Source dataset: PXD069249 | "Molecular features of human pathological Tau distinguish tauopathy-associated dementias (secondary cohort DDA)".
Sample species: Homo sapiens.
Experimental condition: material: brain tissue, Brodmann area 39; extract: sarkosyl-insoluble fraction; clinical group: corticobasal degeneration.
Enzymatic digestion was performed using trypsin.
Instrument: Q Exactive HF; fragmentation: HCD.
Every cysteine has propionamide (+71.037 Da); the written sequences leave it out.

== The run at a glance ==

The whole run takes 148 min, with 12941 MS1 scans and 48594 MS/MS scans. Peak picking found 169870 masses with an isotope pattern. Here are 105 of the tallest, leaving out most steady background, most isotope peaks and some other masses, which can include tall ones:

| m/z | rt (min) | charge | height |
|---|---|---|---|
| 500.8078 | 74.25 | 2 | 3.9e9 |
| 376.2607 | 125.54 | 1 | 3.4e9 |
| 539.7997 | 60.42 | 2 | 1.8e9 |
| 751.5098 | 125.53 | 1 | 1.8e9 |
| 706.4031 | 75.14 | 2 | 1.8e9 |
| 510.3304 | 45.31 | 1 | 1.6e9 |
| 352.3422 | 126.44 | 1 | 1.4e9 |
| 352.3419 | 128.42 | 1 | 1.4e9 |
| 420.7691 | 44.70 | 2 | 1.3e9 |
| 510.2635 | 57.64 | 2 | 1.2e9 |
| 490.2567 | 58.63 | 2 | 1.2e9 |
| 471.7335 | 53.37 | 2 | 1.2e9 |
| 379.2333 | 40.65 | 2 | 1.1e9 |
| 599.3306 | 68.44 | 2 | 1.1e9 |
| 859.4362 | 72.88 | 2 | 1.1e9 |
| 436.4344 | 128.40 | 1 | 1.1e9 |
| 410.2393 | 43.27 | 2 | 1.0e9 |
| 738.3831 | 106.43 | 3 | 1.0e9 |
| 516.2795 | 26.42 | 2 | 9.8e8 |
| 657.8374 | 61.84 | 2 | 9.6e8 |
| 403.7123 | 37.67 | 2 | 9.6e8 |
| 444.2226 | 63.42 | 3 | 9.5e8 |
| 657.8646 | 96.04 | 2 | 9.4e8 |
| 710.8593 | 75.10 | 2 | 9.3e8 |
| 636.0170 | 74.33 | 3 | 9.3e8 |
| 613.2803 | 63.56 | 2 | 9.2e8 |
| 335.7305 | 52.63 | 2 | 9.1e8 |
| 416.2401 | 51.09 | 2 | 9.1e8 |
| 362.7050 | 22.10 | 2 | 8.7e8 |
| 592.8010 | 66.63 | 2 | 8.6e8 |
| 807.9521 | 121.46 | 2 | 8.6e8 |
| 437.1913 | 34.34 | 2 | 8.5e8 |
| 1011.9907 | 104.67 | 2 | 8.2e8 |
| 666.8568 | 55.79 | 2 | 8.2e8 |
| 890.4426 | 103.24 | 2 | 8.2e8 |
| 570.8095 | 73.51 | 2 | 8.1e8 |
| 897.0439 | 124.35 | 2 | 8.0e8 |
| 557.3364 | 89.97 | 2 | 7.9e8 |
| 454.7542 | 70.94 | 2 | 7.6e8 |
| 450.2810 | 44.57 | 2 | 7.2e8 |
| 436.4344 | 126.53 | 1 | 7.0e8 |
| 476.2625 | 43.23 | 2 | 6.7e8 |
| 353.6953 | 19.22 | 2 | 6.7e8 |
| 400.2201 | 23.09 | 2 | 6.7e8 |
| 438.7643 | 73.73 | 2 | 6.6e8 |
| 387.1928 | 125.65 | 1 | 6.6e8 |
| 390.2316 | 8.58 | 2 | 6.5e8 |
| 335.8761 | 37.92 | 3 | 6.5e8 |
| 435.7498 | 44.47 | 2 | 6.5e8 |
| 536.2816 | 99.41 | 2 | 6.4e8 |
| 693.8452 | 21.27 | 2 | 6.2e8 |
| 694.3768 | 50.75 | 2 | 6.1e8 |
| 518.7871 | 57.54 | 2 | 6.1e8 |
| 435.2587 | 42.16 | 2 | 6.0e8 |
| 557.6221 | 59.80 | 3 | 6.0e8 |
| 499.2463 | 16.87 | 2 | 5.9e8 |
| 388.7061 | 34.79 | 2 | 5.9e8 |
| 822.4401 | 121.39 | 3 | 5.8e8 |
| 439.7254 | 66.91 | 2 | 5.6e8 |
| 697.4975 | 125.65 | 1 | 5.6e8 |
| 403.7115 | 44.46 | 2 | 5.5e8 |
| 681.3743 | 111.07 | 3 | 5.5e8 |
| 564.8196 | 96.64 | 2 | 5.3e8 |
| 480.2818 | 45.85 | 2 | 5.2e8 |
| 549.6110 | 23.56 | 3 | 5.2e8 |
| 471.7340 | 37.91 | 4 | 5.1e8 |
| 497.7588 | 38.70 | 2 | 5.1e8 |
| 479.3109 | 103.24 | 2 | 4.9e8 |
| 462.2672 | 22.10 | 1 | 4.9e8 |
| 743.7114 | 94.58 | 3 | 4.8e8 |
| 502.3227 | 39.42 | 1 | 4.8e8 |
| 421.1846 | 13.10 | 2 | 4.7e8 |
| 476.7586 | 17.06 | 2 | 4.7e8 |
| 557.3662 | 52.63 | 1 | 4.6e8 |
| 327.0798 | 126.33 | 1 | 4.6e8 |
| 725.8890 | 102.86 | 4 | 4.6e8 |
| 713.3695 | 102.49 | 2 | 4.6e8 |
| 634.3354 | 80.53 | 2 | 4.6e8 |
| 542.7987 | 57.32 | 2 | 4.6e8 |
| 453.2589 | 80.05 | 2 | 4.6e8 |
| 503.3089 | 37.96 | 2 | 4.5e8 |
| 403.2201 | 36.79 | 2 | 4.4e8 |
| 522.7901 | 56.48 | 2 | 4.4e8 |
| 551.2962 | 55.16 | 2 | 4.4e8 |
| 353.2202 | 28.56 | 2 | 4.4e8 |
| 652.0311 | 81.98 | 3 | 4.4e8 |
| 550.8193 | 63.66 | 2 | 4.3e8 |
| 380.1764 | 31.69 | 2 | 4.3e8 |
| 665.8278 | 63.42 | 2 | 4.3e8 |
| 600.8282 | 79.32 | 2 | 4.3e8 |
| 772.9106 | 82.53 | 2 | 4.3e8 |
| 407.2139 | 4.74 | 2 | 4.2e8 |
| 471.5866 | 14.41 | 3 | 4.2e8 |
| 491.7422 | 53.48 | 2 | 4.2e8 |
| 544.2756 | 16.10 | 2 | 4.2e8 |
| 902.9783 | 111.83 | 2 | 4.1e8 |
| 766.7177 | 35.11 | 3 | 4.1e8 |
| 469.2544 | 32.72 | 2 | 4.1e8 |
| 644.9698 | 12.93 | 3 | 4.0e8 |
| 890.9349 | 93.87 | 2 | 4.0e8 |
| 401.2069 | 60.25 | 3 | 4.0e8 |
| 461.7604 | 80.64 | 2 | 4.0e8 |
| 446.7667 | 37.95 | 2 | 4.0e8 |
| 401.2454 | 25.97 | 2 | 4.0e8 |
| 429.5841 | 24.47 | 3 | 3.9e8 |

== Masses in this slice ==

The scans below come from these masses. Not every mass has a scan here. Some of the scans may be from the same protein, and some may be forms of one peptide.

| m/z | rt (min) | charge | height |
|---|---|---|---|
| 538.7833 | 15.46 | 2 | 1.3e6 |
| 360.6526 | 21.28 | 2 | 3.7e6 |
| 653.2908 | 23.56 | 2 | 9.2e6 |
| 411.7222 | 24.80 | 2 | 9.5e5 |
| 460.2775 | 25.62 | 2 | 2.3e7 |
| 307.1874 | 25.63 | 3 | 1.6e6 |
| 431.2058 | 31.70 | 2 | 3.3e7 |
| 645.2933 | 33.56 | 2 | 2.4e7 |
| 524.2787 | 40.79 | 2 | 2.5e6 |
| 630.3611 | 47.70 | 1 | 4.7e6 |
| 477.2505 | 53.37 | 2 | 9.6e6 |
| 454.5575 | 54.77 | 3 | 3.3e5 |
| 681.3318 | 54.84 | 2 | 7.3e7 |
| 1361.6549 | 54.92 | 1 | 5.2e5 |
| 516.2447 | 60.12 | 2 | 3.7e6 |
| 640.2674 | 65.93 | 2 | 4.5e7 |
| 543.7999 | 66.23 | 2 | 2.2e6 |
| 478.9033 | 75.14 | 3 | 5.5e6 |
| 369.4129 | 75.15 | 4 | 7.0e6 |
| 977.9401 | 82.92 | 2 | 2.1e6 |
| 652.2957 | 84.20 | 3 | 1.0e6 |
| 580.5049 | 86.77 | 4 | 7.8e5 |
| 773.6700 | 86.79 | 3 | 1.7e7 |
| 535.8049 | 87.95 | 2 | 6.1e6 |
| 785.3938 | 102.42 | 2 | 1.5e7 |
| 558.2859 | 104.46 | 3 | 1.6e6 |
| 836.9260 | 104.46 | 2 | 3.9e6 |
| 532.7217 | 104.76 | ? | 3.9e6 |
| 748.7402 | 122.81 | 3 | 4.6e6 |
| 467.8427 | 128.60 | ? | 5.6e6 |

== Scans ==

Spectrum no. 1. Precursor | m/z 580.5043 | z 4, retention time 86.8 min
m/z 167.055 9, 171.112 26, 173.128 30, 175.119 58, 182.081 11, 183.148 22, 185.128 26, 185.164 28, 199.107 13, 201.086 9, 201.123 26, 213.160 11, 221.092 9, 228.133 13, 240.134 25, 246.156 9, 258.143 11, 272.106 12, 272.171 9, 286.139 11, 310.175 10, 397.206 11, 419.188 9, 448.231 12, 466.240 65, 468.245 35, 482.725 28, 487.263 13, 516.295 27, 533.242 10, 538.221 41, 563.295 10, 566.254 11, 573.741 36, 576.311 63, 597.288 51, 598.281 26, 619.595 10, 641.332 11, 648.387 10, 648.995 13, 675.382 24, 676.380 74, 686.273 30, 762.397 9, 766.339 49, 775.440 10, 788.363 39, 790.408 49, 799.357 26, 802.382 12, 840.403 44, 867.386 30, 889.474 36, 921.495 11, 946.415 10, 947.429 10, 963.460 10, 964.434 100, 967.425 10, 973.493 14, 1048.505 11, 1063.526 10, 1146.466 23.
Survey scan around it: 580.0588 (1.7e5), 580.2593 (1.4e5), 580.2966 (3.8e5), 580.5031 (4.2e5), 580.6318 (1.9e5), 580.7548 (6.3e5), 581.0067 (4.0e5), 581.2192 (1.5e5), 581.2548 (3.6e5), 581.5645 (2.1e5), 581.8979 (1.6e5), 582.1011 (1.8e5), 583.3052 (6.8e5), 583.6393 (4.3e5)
Leading candidate: ASSHSTDLM(ox)EAMAMGSVEASYK, probability 90%
From: Isoform M1 of Pyruvate kinase PKM (PKM, P14618-2)
Annotated peaks:
- 199.107: y3++
- 310.175: y2
- 397.206: y3
- 468.245: y4
- 538.221: b10++
- 573.741: b11++
- 597.288: y5
- 686.273: b7
- 799.357: b8
- 840.403: y8
- 1146.466: b11

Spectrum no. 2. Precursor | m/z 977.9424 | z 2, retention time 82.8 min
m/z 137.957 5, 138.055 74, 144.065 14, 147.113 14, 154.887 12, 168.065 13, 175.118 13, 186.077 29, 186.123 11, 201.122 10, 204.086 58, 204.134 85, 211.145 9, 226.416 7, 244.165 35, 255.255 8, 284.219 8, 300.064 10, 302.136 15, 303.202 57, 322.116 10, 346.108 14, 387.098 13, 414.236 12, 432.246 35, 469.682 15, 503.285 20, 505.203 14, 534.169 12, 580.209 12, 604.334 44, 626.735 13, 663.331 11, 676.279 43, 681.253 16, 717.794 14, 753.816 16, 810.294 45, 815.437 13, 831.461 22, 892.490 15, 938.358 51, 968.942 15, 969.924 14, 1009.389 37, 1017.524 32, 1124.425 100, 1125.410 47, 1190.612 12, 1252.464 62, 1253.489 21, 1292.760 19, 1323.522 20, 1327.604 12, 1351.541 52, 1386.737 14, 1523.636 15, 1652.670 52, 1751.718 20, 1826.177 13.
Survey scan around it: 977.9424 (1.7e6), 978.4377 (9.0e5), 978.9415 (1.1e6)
Leading candidate: M(ox)TD(-h2o)SFTEQADQVTAEVGK, probability 25%; else M(ox)TDSFTE(-h2o)QADQVTAEVGK, probability 20%; else M(ox)TDS(-h2o)FTEQADQVTAEVGK, probability 15%; else M(ox)TDSFT(-h2o)EQADQVTAEVGK, probability 15%
Positional isomers that this scan does not fully resolve.
From: Dihydropteridine reductase (QDPR, P09417), if the peptide is right
Annotated peaks, taking the likeliest candidate:
- 147.113: y1
- 186.123: y2-H2O
- 201.122: internal-VT
- 204.134: y2
- 302.136: internal-TAE
- 303.202: y3
- 346.108: b3
- 414.236: y4-H2O
- 432.246: y4
- 503.285: y5
- 580.209: b5
- 604.334: y6
- 681.253: b6
- 810.294: b7
- 831.461: y8
- 938.358: b8
- 968.942: p-H2O++
- 1009.389: b9
- 1017.524: y10
- 1124.425: b10
- 1252.464: b11
- 1351.541: b12
- 1523.636: b14
- 1652.670: b15
- 1751.718: b16

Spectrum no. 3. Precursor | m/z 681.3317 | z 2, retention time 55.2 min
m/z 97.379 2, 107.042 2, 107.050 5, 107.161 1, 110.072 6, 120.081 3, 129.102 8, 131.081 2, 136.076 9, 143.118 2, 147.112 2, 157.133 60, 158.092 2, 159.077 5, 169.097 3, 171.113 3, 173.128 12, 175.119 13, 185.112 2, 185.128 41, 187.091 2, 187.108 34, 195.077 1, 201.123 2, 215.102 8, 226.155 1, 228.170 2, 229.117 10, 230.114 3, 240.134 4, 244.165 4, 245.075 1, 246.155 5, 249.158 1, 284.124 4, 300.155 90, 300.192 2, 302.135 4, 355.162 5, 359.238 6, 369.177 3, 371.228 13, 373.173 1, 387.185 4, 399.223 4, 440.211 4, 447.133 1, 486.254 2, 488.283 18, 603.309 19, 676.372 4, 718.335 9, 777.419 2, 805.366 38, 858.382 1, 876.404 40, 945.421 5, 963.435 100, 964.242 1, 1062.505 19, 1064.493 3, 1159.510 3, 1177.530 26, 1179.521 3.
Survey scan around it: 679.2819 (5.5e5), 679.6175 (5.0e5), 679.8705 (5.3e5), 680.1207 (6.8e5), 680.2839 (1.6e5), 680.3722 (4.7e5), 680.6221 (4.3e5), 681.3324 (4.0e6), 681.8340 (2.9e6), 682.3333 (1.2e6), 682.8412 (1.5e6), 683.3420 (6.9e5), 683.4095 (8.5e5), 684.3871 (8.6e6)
Leading candidate: ALDVSASDDEIAR, probability 99%
From: Acylamino-acid-releasing enzyme (APEH, P13798)
Annotated peaks:
- 131.081: internal-SA-CO
- 157.133: a2
- 158.092: y1-NH3
- 159.077: internal-SA
- 169.097: internal-VS-H2O
- 175.119: y1
- 185.128: b2
- 187.108: internal-VS
- 201.123: internal-LD-CO
- 215.102: internal-DV
- 229.117: internal-LD
- 245.075: internal-DE
- 246.155: y2
- 284.124: internal-DVS-H2O
- 300.155: b3
- 302.135: internal-DVS
- 359.238: y3
- 371.228: a4
- 373.173: internal-DVSA
- 399.223: b4
- 447.133: internal-SDDE
- 486.254: b5
- 488.283: y4
- 603.309: y5
- 718.335: y6
- 805.366: y7
- 876.404: y8
- 945.421: y9-H2O
- 963.435: y9
- 1062.505: y10
- 1159.510: y11-H2O
- 1177.530: y11

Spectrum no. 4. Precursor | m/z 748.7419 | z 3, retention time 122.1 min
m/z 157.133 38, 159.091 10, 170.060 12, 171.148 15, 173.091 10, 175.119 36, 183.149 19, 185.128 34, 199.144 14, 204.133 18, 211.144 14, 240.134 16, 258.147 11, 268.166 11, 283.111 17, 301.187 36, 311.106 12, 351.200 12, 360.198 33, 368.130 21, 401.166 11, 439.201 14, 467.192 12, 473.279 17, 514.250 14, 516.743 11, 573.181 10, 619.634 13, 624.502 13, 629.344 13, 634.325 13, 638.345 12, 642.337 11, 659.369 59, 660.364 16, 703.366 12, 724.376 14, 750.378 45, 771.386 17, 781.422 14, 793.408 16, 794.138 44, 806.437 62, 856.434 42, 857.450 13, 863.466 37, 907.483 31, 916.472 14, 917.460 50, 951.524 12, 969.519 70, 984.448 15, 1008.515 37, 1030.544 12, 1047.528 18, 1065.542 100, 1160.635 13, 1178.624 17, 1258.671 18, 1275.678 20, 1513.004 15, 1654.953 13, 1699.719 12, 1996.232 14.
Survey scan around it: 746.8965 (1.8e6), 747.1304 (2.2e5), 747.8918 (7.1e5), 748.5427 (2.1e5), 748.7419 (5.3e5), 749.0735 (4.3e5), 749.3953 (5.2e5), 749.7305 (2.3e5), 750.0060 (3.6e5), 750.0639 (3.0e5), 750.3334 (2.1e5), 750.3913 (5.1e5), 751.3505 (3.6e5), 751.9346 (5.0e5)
Leading candidate: VVEKPSTDLPLGTTFWLGQR, probability 99%
From: Protein kinase C-binding protein NELL2 (NELL2, Q99435)
Annotated peaks:
- 159.091: imm(W)
- 171.148: a2
- 175.119: y1
- 183.149: internal-LP-CO
- 199.144: b2
- 211.144: internal-LP
- 268.166: b5-H2O++
- 360.198: y3
- 401.166: internal-PSTD
- 473.279: y4
- 514.250: internal-PSTDL
- 629.344: y11-H2O++
- 638.345: y11++
- 642.337: y5-NH3
- 659.369: y5
- 660.364: b13-H2O++
- 724.376: b7-NH3
- 806.437: y6
- 856.434: b8
- 907.483: y7
- 951.524: b9-H2O
- 969.519: b9
- 1008.515: y8
- 1047.528: y9-H2O
- 1065.542: y9
- 1160.635: y10-H2O
- 1178.624: y10
- 1258.671: y11-NH3
- 1275.678: y11

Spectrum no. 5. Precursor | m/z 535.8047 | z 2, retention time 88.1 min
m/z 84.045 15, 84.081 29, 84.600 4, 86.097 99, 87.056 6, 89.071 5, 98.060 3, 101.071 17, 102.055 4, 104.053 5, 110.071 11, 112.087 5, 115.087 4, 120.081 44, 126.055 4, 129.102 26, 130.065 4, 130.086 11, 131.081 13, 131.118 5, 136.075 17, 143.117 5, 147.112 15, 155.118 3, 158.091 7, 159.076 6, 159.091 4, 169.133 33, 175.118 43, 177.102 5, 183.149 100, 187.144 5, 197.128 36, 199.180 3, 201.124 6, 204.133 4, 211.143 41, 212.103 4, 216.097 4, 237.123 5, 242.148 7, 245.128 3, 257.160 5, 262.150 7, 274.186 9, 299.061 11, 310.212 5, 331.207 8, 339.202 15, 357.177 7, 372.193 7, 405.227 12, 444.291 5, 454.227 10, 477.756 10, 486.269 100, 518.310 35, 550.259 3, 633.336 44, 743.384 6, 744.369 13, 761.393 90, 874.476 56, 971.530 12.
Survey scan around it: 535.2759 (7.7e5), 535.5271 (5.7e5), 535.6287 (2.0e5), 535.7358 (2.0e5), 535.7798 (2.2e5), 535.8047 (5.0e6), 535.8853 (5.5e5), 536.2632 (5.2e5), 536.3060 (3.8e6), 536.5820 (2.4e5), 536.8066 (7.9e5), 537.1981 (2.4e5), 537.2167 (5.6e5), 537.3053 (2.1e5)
Leading candidate: VPLQDLMVR, probability 99%
From: Aspartyl aminopeptidase (DNPEP, Q9ULA0)
Annotated peaks:
- 84.045: imm(Q-NH3)
- 86.097: imm(L/I)
- 101.071: imm(Q)
- 104.053: imm(M)
- 112.087: imm(R-NH3)
- 158.091: y1-NH3
- 169.133: a2
- 175.118: y1
- 183.149: internal-PL-CO
- 197.128: b2
- 211.143: internal-PL
- 242.148: internal-LQ
- 245.128: internal-LM
- 257.160: y2-NH3
- 274.186: y2
- 310.212: b3
- 339.202: internal-PLQ
- 357.177: internal-LQD
- 372.193: y6-H2O++
- 405.227: y3
- 454.227: internal-PLQD
- 477.756: y8-NH3++
- 486.269: y8++
- 518.310: y4
- 633.336: y5
- 743.384: y6-H2O
- 744.369: y6-NH3
- 761.393: y6
- 874.476: y7
- 971.530: y8

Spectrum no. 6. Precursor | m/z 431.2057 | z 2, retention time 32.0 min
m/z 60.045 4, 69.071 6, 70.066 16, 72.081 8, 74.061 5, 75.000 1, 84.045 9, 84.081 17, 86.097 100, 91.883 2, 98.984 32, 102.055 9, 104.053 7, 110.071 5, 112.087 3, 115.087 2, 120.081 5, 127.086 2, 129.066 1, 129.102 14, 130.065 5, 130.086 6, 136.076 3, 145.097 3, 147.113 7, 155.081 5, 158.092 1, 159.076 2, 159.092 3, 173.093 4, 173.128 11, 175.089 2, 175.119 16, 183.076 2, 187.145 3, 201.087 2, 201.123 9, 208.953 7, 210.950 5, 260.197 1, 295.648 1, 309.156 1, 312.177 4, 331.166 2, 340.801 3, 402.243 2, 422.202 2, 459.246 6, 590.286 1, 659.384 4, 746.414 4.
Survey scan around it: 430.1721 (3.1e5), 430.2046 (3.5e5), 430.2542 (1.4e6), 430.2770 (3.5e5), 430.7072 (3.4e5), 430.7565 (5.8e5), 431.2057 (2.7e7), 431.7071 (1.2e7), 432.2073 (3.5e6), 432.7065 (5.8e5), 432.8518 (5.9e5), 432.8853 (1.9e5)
Leading candidate: EAAMFHR, probability 80%
From: Isoform M1 of Pyruvate kinase PKM (PKM, P14618-2), if the peptide is right
Annotated peaks:
- 84.045: imm(E-H2O)
- 102.055: a1
- 104.053: imm(M)
- 110.071: imm(H)
- 112.087: imm(R-NH3)
- 120.081: imm(F)
- 158.092: y1-NH3
- 173.093: a2
- 175.119: y1
- 183.076: b2-H2O
- 201.087: b2
- 295.648: y4++
- 312.177: y2
- 331.166: y5++
- 422.202: p-H2O++
- 459.246: y3
- 590.286: y4

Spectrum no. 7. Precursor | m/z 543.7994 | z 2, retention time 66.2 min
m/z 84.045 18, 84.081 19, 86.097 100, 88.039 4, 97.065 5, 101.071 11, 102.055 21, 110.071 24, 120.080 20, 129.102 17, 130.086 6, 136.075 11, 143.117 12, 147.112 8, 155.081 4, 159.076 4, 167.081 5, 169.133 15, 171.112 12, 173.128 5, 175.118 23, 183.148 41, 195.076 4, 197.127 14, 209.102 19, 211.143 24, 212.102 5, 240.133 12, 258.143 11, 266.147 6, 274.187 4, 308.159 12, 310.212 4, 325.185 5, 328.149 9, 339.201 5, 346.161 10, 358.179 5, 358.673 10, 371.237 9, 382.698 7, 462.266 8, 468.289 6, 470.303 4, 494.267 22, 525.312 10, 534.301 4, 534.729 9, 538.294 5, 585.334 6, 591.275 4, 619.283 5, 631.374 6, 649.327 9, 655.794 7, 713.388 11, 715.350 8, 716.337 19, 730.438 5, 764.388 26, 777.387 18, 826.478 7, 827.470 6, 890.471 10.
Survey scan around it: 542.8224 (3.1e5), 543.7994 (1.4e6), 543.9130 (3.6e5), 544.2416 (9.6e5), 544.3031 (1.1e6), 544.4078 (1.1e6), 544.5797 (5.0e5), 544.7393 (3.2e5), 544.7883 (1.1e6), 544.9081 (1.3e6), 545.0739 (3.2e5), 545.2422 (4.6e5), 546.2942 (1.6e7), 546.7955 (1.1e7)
Compared with scan 5, the neutral mass is about 15.99 Da heavier. Shared peaks include scan 5's b2, b3, y1 and y2. Moved by the same mass, divided by the ion's charge: scan 5's y4 to 534.301, y5 to 649.327, y6 to 777.387, y7 to 890.471, y8++ to 494.267.
Leading candidate: VPLQDLM(ox)VR, probability 90%
From: Aspartyl aminopeptidase (DNPEP, Q9ULA0)
Annotated peaks:
- 84.045: imm(Q-NH3)
- 86.097: imm(L/I)
- 88.039: imm(D)
- 101.071: imm(Q)
- 169.133: a2
- 175.118: y1
- 197.127: b2
- 274.187: y2
- 310.212: b3
- 339.201: internal-PLQ
- 462.266: y8-CH4SO++
- 470.303: y4-CH4SO
- 494.267: y8++
- 534.301: y4
- 585.334: y5-CH4SO
- 649.327: y5
- 713.388: y6-CH4SO
- 777.387: y6
- 826.478: y7-CH4SO
- 890.471: y7

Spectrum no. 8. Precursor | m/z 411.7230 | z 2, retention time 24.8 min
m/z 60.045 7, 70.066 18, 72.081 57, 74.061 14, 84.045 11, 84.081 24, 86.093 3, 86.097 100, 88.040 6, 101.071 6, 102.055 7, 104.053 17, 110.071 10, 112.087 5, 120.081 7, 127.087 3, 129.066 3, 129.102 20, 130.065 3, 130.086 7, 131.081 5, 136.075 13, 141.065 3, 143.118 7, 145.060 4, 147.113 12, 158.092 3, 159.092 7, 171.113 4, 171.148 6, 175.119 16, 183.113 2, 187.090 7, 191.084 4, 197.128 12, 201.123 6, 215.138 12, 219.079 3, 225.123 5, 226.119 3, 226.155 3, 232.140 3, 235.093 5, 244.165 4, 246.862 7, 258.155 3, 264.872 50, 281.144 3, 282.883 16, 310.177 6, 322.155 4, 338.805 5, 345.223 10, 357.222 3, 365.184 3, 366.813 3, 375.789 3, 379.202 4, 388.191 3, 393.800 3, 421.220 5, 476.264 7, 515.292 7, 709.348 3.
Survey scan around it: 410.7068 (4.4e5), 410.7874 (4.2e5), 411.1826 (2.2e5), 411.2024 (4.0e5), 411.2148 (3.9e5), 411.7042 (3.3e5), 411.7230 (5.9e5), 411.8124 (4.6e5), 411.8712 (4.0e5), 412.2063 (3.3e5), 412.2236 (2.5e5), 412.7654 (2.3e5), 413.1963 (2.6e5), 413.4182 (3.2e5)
Leading candidate: LGDVQYK, probability 70%
From: Teneurin-4 (TENM4, Q6N022) (or a close relative), if the peptide is right
Annotated peaks:
- 72.081: imm(V)
- 84.045: imm(Q-NH3)
- 84.081: imm(K-NH3)
- 86.097: imm(L/I)
- 88.040: imm(D)
- 101.071: imm(Q)
- 129.102: y1-H2O
- 130.086: y1-NH3
- 136.075: imm(Y)
- 143.118: a2
- 147.113: y1
- 171.113: b2
- 310.177: y2
- 709.348: y6

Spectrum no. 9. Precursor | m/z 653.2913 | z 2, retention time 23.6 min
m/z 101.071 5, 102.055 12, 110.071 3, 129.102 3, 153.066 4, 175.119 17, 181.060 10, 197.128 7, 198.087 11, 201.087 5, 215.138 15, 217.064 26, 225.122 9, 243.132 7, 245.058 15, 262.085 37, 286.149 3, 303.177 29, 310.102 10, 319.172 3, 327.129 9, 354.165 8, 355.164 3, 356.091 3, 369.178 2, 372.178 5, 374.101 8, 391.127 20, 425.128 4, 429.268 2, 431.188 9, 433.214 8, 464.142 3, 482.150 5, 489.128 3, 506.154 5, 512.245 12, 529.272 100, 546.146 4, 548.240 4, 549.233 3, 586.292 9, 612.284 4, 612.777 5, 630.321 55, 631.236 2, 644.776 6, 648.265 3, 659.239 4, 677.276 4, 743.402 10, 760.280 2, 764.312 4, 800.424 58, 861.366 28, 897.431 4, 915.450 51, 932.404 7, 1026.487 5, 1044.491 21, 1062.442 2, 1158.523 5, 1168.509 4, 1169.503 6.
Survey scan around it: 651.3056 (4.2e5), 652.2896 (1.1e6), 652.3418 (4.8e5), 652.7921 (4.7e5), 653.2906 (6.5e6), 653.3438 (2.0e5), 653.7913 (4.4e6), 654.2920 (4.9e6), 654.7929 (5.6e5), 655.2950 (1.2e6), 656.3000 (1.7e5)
Leading candidate: M(ox)NEDGLTPEQR, probability 99%
From: Visinin-like protein 1 (VSNL1, P62760)
Annotated peaks:
- 101.071: imm(Q)
- 102.055: imm(E)
- 175.119: y1
- 197.128: internal-LT-H2O
- 198.087: b2-CH4SO
- 215.138: internal-LT
- 245.058: b2-NH3
- 262.085: b2
- 286.149: y2-NH3
- 303.177: y2
- 327.129: b3-CH4SO
- 374.101: b3-NH3
- 391.127: b3
- 489.128: b4-NH3
- 506.154: b4
- 512.245: y4-NH3
- 529.272: y4
- 546.146: b5-NH3
- 630.321: y5
- 644.776: p-NH3++
- 659.239: b6-NH3
- 743.402: y6
- 760.280: b7-NH3
- 800.424: y7
- 915.450: y8
- 1026.487: y9-H2O
- 1044.491: y9
Further peaks fit a co-eluting peptide: ELEAPSEDNSGR, charge 2, m/z 652.29; its peaks: b2 243.132, y3 319.172, b3 372.178, y4 433.214, y5 548.240, y7 764.312, y8 861.366, y9 932.404

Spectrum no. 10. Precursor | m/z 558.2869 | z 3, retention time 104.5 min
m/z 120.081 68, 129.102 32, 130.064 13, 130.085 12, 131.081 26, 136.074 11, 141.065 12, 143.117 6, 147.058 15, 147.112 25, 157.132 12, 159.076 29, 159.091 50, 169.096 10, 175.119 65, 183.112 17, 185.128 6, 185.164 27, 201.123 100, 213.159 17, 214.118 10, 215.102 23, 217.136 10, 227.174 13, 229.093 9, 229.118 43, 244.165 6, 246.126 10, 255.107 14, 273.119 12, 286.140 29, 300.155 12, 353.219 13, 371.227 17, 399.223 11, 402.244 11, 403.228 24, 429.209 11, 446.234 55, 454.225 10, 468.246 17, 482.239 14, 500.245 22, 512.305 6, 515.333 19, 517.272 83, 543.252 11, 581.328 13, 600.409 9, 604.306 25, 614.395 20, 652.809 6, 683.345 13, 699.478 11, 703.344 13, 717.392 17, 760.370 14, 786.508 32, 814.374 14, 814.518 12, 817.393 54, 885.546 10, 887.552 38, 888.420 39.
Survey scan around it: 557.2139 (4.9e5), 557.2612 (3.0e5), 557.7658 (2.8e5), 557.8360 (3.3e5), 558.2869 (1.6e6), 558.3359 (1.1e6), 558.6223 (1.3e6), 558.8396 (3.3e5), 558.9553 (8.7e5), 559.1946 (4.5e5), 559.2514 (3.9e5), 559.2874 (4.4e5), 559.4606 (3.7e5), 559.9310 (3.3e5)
Leading candidate: VDAILCVAGGWAGGNAK, probability 99%
From: Dihydropteridine reductase (QDPR, P09417)
Annotated peaks:
- 129.102: y1-H2O
- 130.085: y1-NH3
- 147.112: y1
- 159.091: imm(W)
- 201.123: y2-NH3
- 215.102: b2
- 229.093: internal-GGN
- 286.140: b3
- 300.155: internal-DAI
- 371.227: a4
- 399.223: b4
- 429.209: y5-NH3
- 446.234: y5
- 500.245: y6-NH3
- 512.305: b5
- 517.272: y6
- 703.344: y7
- 760.370: y8
- 817.393: y9

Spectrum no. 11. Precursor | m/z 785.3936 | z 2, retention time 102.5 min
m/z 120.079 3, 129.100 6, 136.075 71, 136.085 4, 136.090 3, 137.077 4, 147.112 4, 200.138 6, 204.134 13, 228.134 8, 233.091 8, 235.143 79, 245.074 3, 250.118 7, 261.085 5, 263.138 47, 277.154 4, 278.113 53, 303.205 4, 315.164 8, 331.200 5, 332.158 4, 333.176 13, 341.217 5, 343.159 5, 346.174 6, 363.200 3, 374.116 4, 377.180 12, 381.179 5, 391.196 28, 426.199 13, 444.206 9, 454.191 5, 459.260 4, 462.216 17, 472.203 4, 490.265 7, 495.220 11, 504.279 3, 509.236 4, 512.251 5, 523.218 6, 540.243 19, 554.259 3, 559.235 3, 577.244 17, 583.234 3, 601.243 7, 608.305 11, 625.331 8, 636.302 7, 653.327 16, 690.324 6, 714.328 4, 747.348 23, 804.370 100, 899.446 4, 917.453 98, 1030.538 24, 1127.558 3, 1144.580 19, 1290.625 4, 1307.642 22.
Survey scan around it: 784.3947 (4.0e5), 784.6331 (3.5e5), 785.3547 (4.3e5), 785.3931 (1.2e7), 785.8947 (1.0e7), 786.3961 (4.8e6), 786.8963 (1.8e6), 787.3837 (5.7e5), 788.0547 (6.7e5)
Leading candidate: YVLIQMLWDNM(ox)K, probability 80%
From: C-myc promoter-binding protein (DENND4A, Q7Z401), if the peptide is right
Annotated peaks:
- 136.075: imm(Y)
- 137.077: imm(Y) iso1
- 147.112: y1
- 235.143: a2
- 263.138: b2
- 523.218: y4
- 804.370: y6-H2O
- 1030.538: b8-NH3
- 1144.580: b9-H2O
- 1290.625: y10-NH3
- 1307.642: y10

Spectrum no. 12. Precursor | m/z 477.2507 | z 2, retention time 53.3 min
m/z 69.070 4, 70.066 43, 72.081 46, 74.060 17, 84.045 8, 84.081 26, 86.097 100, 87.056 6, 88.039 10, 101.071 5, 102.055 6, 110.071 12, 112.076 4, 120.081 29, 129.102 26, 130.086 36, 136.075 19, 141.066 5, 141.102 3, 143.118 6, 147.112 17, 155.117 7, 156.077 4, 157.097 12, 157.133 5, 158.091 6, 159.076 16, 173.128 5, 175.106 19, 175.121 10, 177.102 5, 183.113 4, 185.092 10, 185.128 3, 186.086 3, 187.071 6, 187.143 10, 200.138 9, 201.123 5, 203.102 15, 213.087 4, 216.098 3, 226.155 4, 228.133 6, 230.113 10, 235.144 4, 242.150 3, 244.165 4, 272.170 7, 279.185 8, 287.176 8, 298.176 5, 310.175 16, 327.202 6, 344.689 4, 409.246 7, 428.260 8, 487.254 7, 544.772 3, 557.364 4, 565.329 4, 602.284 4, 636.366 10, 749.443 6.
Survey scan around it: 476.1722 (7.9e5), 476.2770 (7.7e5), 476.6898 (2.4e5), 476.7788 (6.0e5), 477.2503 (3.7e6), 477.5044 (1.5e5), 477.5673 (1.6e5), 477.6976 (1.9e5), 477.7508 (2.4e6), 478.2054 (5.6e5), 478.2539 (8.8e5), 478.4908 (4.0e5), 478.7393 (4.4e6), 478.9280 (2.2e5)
Leading candidate: KASDLEYK, probability 75%
From: U3 small nucleolar RNA-associated protein 6 homolog (UTP6, Q9NYH9), if the peptide is right
Annotated peaks:
- 84.045: imm(E-H2O)
- 84.081: imm(K-NH3)
- 86.097: imm(L/I)
- 88.039: imm(D)
- 102.055: imm(E)
- 129.102: y1-H2O
- 130.086: y1-NH3
- 136.075: imm(Y)
- 147.112: y1
- 183.113: b2-NH3
- 200.138: b2
- 287.176: b3
- 310.175: y2

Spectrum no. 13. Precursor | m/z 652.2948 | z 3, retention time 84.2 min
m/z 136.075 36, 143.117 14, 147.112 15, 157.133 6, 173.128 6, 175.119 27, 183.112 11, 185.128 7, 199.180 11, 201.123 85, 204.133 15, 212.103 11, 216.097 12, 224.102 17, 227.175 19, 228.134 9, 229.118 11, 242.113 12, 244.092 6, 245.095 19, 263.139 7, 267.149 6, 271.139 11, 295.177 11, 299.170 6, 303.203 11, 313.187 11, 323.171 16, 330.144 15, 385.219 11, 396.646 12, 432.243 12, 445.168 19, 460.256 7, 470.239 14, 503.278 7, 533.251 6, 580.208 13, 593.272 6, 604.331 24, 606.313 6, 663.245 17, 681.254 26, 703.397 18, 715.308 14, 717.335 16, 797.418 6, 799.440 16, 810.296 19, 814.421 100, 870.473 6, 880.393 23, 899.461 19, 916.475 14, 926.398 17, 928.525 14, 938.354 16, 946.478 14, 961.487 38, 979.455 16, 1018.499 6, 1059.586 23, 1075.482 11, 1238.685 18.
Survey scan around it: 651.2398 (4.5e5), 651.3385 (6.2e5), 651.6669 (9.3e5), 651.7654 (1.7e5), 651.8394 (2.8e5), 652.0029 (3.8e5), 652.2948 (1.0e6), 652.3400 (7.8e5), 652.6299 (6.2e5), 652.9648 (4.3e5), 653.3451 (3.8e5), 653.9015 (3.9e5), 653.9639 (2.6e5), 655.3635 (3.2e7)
Leading candidate: M(ox)TD(-h2o)SFTEQADQVTAEVGK, probability 30%; else M(ox)TDS(-h2o)FTEQADQVTAEVGK, probability 20%; else M(ox)TDSFT(-h2o)EQADQVTAEVGK, probability 15%; else M(ox)T(-h2o)DSFTEQADQVTAEVGK, probability 15%
Positional isomers that this scan does not fully resolve.
From: Dihydropteridine reductase (QDPR, P09417)
Annotated peaks, taking the likeliest candidate:
- 147.112: y1
- 204.133: y2
- 303.203: y3
- 432.243: y4
- 503.278: y5
- 580.208: b5
- 604.331: y6
- 663.245: b6-H2O
- 681.254: b6
- 703.397: y7
- 810.296: b7
- 814.421: y8-NH3
- 938.354: b8
- 946.478: y9

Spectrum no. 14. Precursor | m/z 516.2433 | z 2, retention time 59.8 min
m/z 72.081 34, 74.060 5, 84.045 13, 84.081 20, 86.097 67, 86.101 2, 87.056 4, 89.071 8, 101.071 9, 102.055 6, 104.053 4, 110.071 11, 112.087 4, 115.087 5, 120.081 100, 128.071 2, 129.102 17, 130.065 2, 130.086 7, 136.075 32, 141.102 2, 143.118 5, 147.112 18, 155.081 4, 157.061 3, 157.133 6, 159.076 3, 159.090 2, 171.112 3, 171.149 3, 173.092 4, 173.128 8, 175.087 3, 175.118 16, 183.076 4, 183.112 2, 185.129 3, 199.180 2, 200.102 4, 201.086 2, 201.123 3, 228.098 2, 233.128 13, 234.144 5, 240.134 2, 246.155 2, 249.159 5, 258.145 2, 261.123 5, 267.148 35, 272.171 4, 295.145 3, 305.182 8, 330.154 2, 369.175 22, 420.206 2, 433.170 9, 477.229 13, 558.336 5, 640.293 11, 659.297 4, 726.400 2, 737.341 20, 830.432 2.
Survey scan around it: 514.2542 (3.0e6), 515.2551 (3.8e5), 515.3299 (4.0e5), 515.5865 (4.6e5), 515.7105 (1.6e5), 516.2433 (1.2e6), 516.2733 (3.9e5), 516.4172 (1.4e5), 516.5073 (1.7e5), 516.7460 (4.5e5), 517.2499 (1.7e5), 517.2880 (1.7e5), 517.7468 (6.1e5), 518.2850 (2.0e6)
Leading candidate: FFPYGDASK, probability 99%
From: Visinin-like protein 1 (VSNL1, P62760) (or a close relative)
Annotated peaks:
- 84.081: imm(K-NH3)
- 120.081: imm(F)
- 129.102: y1-H2O
- 130.086: y1-NH3
- 136.075: imm(Y)
- 147.112: y1
- 159.076: internal-AS
- 233.128: internal-PY-CO
- 234.144: y2
- 261.123: internal-PY
- 267.148: a2
- 295.145: b2
- 305.182: y3
- 369.175: y7++
- 420.206: y4
- 433.170: internal-PYGD
- 477.229: y5
- 640.293: y6
- 737.341: y7

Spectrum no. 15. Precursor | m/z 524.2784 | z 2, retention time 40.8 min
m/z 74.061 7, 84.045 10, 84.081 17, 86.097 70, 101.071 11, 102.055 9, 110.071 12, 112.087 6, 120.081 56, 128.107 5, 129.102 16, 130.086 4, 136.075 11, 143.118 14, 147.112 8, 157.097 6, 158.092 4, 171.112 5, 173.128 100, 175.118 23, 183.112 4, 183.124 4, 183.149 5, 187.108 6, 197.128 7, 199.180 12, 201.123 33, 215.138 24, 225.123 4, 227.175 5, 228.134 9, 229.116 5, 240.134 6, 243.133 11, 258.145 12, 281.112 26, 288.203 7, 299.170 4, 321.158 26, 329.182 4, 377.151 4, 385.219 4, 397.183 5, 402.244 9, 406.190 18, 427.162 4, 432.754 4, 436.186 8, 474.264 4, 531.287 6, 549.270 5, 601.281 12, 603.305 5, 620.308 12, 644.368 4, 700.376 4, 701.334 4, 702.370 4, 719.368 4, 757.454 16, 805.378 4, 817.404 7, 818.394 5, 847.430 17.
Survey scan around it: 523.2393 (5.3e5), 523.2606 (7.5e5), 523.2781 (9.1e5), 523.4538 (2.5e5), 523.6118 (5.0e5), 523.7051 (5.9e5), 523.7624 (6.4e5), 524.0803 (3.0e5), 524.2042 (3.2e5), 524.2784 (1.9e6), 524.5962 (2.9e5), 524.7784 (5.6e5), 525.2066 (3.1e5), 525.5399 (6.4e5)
Leading candidate: TVGAVALDCK, probability 99%
From: Isoaspartyl peptidase/L-asparaginase (ASRGL1, Q7L266)
Annotated peaks:
- 74.061: a1
- 84.081: imm(K-NH3)
- 86.097: imm(L/I)
- 129.102: y1-H2O
- 130.086: y1-NH3
- 143.118: internal-AV-CO
- 147.112: y1
- 157.097: internal-VG
- 171.112: internal-AV
- 173.128: a2
- 183.112: b2-H2O
- 201.123: b2
- 228.134: internal-VGA
- 229.116: internal-LD
- 240.134: b3-H2O
- 258.145: b3
- 299.170: internal-GAVA
- 321.158: y2
- 329.182: b4
- 436.186: y3
- 549.270: y4
- 620.308: y5
- 719.368: y6
- 847.430: y8

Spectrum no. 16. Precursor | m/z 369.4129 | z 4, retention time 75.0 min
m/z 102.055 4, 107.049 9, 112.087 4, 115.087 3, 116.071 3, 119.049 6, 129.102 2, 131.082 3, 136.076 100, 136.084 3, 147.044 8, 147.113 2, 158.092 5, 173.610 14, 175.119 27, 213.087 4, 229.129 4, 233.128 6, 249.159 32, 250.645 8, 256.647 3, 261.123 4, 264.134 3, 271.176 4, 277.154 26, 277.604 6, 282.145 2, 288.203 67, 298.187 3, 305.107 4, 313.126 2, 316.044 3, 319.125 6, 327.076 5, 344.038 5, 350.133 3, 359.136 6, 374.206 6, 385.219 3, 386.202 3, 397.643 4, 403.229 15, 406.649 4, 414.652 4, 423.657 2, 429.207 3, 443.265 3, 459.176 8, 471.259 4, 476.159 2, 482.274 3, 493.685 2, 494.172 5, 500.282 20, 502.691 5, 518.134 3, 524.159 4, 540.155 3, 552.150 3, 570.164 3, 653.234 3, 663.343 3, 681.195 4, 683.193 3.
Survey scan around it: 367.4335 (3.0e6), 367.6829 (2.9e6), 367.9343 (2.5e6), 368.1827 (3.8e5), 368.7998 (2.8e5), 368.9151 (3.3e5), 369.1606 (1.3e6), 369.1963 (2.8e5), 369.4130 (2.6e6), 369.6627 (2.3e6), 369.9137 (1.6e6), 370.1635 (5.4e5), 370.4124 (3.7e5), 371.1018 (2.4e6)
Leading candidate: EEDEEEDVPGQAK, probability 50%
From: Calreticulin (CALR, P27797), if the peptide is right
Annotated peaks:
- 102.055: a1
- 129.102: y1-H2O
- 147.113: y1
- 173.610: y3++
- 250.645: y5++
- 385.219: y4-H2O
- 386.202: y4-NH3
- 403.229: y4
- 500.282: y5

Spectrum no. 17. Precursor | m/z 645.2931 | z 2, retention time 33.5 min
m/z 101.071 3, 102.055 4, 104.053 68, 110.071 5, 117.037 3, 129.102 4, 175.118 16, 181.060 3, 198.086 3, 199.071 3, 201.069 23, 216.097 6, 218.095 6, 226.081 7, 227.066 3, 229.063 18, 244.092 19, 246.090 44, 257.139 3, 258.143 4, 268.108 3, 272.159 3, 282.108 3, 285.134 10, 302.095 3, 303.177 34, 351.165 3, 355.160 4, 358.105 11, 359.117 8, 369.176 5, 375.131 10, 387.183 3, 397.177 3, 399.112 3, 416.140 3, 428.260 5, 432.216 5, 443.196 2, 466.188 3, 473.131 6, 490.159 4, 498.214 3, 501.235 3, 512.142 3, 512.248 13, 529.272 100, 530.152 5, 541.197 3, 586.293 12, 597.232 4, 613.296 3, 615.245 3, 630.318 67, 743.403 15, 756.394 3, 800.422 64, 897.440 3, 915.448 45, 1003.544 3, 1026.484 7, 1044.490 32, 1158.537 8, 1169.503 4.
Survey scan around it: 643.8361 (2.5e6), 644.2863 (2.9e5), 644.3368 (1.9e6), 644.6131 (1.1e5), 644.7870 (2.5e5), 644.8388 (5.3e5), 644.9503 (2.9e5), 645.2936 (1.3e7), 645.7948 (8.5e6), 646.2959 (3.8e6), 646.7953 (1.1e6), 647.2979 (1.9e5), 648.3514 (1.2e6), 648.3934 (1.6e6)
Relative to scan 9, this peptide measures about 16.00 Da lighter. Recurring here: that scan's y1, y2, y4, y5, y6, y7, y8 and y9. Moved by the same mass: scan 9's b2 to 246.090, b3 to 375.131, b4 to 490.159.
Leading candidate: MNEDGLTPEQR, probability 99%
From: Visinin-like protein 1 (VSNL1, P62760)
Annotated peaks:
- 101.071: imm(Q)
- 102.055: imm(E)
- 104.053: imm(M)
- 175.118: y1
- 216.097: internal-NE-CO
- 218.095: a2
- 226.081: internal-NE-H2O
- 229.063: b2-NH3
- 244.092: internal-NE
- 246.090: b2
- 272.159: internal-GLT
- 302.095: internal-EDG
- 303.177: y2
- 355.160: internal-PEQ
- 358.105: b3-NH3
- 359.117: internal-NED
- 375.131: b3
- 387.183: internal-DGLT
- 416.140: internal-NEDG
- 432.216: y3
- 473.131: b4-NH3
- 490.159: b4
- 512.248: y4-NH3
- 529.272: y4
- 530.152: b5-NH3
- 613.296: y5-NH3
- 630.318: y5
- 743.403: y6
- 800.422: y7
- 897.440: y8-H2O
- 915.448: y8
- 1026.484: y9-H2O
- 1044.490: y9
- 1158.537: y10

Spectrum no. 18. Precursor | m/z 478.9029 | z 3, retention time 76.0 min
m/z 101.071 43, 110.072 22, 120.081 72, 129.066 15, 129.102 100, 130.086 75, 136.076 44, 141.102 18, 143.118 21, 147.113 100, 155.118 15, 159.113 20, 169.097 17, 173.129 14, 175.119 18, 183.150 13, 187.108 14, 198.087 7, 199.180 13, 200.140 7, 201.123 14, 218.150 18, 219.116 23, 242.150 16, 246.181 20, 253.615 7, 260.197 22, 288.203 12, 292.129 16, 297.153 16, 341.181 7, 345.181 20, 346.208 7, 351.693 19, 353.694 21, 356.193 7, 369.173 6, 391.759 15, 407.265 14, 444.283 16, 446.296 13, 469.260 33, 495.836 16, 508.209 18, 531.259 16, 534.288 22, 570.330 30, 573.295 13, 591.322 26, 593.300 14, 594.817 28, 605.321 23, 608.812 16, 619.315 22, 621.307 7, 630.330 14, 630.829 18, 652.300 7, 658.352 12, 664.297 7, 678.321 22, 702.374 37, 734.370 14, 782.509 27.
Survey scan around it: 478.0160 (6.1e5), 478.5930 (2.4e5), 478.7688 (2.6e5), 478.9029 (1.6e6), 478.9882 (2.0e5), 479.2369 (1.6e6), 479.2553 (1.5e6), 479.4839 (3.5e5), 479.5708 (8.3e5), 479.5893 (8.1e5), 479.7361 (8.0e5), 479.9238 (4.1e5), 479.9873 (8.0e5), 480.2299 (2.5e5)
Leading candidate: unknown

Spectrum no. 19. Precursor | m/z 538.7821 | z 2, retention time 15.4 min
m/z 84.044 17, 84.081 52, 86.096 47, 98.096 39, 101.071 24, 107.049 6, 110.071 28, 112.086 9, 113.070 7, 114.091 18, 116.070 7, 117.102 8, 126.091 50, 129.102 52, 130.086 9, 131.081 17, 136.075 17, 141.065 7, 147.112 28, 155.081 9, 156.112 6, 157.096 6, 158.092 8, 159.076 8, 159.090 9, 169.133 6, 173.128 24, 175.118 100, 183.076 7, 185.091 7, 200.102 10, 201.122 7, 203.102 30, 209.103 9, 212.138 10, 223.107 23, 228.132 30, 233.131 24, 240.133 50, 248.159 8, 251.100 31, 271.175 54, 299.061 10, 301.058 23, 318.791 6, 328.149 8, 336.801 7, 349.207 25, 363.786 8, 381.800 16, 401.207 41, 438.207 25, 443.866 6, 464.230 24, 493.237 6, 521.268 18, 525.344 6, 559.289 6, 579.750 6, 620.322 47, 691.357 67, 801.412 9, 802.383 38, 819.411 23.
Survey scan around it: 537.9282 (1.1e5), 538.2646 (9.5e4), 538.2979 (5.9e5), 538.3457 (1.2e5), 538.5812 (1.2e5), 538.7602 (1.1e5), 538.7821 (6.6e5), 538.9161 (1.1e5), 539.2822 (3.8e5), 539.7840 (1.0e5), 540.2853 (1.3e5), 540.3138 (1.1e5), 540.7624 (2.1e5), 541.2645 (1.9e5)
Leading candidate: GTVQAGVDTTK, probability 99%
From: Perilipin-4 (PLIN4, Q96Q06)
Annotated peaks:
- 84.044: imm(Q-NH3)
- 84.081: imm(K-NH3)
- 101.071: imm(Q)
- 129.102: y1-H2O
- 130.086: y1-NH3
- 131.081: a2
- 141.065: b2-H2O
- 147.112: y1
- 159.076: b2
- 228.132: internal-AGV
- 240.133: b3-H2O
- 248.159: y2
- 349.207: y3
- 401.207: y8-H2O++
- 464.230: y4
- 620.322: y6
- 691.357: y7
- 801.412: y8-H2O
- 802.383: y8-NH3
- 819.411: y8

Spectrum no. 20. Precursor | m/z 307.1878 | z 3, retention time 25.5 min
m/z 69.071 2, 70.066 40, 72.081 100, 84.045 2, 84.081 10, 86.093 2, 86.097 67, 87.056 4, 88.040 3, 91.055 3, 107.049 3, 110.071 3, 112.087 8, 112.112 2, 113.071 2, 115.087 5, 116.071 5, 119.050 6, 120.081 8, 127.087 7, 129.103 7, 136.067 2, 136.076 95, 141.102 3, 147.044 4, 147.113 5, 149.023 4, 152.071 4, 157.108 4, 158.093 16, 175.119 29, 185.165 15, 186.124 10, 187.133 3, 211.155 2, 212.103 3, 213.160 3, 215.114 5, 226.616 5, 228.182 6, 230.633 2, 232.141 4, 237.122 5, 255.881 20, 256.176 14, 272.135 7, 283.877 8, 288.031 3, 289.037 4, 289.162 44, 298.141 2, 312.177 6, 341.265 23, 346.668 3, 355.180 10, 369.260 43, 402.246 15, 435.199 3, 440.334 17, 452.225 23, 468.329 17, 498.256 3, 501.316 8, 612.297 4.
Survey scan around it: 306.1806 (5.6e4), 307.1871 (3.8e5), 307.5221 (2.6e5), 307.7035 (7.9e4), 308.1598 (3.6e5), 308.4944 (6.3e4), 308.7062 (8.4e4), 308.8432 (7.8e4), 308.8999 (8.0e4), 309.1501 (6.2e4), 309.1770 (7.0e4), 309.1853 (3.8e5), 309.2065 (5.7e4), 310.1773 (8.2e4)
Leading candidate: RVLVYGGR, probability 99%
From: Dihydropteridine reductase (QDPR, P09417)
Annotated peaks:
- 72.081: imm(V)
- 86.097: imm(L/I)
- 112.087: imm(R-NH3)
- 120.081: b2-NH3++
- 136.076: imm(Y)
- 157.108: y1-H2O
- 158.093: y1-NH3
- 175.119: y1
- 185.165: internal-VL-CO
- 213.160: internal-VL
- 215.114: y2-NH3
- 226.616: y4++
- 228.182: a2
- 232.141: y2
- 256.176: b2
- 272.135: y3-NH3
- 289.162: y3
- 341.265: a3
- 369.260: b3
- 435.199: y4-NH3
- 440.334: a4
- 452.225: y4
- 468.329: b4

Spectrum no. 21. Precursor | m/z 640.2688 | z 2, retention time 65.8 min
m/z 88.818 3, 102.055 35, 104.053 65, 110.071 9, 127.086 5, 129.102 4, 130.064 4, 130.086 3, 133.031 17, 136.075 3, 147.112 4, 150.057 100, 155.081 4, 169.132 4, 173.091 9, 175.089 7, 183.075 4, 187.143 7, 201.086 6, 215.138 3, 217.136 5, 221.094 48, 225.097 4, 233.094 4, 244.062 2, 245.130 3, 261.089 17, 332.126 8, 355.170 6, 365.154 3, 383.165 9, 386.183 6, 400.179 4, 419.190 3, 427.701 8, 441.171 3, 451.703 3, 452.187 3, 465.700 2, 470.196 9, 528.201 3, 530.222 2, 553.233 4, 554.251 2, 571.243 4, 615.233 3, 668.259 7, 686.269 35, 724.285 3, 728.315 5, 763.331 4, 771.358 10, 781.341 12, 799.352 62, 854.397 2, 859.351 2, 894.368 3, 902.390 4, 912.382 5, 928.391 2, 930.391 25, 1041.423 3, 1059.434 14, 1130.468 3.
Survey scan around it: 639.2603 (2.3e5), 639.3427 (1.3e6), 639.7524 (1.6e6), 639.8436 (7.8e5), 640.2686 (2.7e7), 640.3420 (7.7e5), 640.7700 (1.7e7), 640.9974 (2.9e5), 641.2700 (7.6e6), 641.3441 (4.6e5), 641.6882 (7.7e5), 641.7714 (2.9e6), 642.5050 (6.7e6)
Leading candidate: ASSHSTDLMEAM, probability 99%
From: Isoform M1 of Pyruvate kinase PKM (PKM, P14618-2)
Annotated peaks:
- 102.055: imm(E)
- 104.053: imm(M)
- 110.071: imm(H)
- 150.057: y1
- 173.091: internal-EA-CO
- 183.075: internal-EA-H2O
- 201.086: internal-EA
- 217.136: internal-LM-CO
- 221.094: y2
- 225.097: internal-SH
- 233.094: internal-ME-CO
- 245.130: internal-LM
- 261.089: internal-ME
- 332.126: y3-H2O
- 355.170: a4
- 365.154: b4-H2O
- 383.165: b4
- 400.179: b8++
- 441.171: internal-HSTD
- 452.187: b5-H2O
- 465.700: b9++
- 470.196: b5
- 530.222: b10++
- 553.233: b6-H2O
- 571.243: b6
- 668.259: b7-H2O
- 686.269: b7
- 771.358: a8
- 781.341: b8-H2O
- 799.352: b8
- 912.382: b9-H2O
- 930.391: b9
- 1041.423: b10-H2O
- 1059.434: b10
- 1130.468: b11

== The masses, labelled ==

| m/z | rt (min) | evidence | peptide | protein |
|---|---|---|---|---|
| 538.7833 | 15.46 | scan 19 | GTVQAGVDTTK | PLIN4 |
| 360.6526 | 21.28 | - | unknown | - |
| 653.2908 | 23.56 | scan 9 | M(ox)NEDGLTPEQR | VSNL1 |
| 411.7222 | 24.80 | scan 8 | LGDVQYK (uncertain) | TENM4 (or a close relative), if the peptide is right |
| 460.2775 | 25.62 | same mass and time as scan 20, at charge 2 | RVLVYGGR | QDPR |
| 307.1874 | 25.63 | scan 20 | RVLVYGGR | QDPR |
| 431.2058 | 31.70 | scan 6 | EAAMFHR (uncertain) | PKM, if the peptide is right |
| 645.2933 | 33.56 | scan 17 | MNEDGLTPEQR | VSNL1 |
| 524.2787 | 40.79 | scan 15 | TVGAVALDCK | ASRGL1 |
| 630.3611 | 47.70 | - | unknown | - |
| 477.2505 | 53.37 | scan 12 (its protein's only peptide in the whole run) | KASDLEYK (uncertain) | UTP6, if the peptide is right (rests on one peptide) |
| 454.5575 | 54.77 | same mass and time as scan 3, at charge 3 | ALDVSASDDEIAR | APEH |
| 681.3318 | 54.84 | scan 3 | ALDVSASDDEIAR | APEH |
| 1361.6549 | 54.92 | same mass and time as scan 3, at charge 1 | ALDVSASDDEIAR | APEH |
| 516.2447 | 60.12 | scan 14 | FFPYGDASK | VSNL1 (or a close relative) |
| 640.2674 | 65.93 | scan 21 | ASSHSTDLMEAM | PKM |
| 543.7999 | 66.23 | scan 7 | VPLQDLM(ox)VR | DNPEP |
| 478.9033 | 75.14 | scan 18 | unknown | - |
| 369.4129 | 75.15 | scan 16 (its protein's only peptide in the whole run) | EEDEEEDVPGQAK (only a guess) | CALR, if the peptide is right (rests on one peptide) |
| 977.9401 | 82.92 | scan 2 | M(ox)TD(-h2o)SFTEQADQVTAEVGK (only a guess) | QDPR, if the peptide is right |
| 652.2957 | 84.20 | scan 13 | M(ox)TD(-h2o)SFTEQADQVTAEVGK (site uncertain) | QDPR |
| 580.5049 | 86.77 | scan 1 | ASSHSTDLM(ox)EAMAMGSVEASYK | PKM |
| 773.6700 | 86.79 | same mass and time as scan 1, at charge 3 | ASSHSTDLM(ox)EAMAMGSVEASYK | PKM |
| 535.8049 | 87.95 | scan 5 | VPLQDLMVR | DNPEP |
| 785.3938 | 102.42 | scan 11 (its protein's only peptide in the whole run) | YVLIQMLWDNM(ox)K (uncertain) | DENND4A, if the peptide is right (rests on one peptide) |
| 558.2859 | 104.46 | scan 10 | VDAILCVAGGWAGGNAK | QDPR |
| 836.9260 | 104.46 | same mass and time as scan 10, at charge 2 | VDAILCVAGGWAGGNAK | QDPR |
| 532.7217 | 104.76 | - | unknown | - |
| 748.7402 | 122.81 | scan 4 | VVEKPSTDLPLGTTFWLGQR | NELL2 |
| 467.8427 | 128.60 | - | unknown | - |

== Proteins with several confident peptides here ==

- Scans 1 and 21: 2 peptides of Isoform M1 of Pyruvate kinase PKM (PKM, P14618-2). These scans cover residues 401-422 of its 531 residues. Scan 6 may belong here too.
- Scans 9, 14 and 17: 2 peptides of Visinin-like protein 1 (VSNL1, P62760). These scans cover residues 55-63 and 140-150 of its 191 residues. 1 of the peptides could also come from a close relative.
- Scans 10, 13 and 20: 3 peptides of Dihydropteridine reductase (QDPR, P09417). These scans cover residues 12-19, 56-73 and 80-96 of its 244 residues. Scan 2 may belong here too.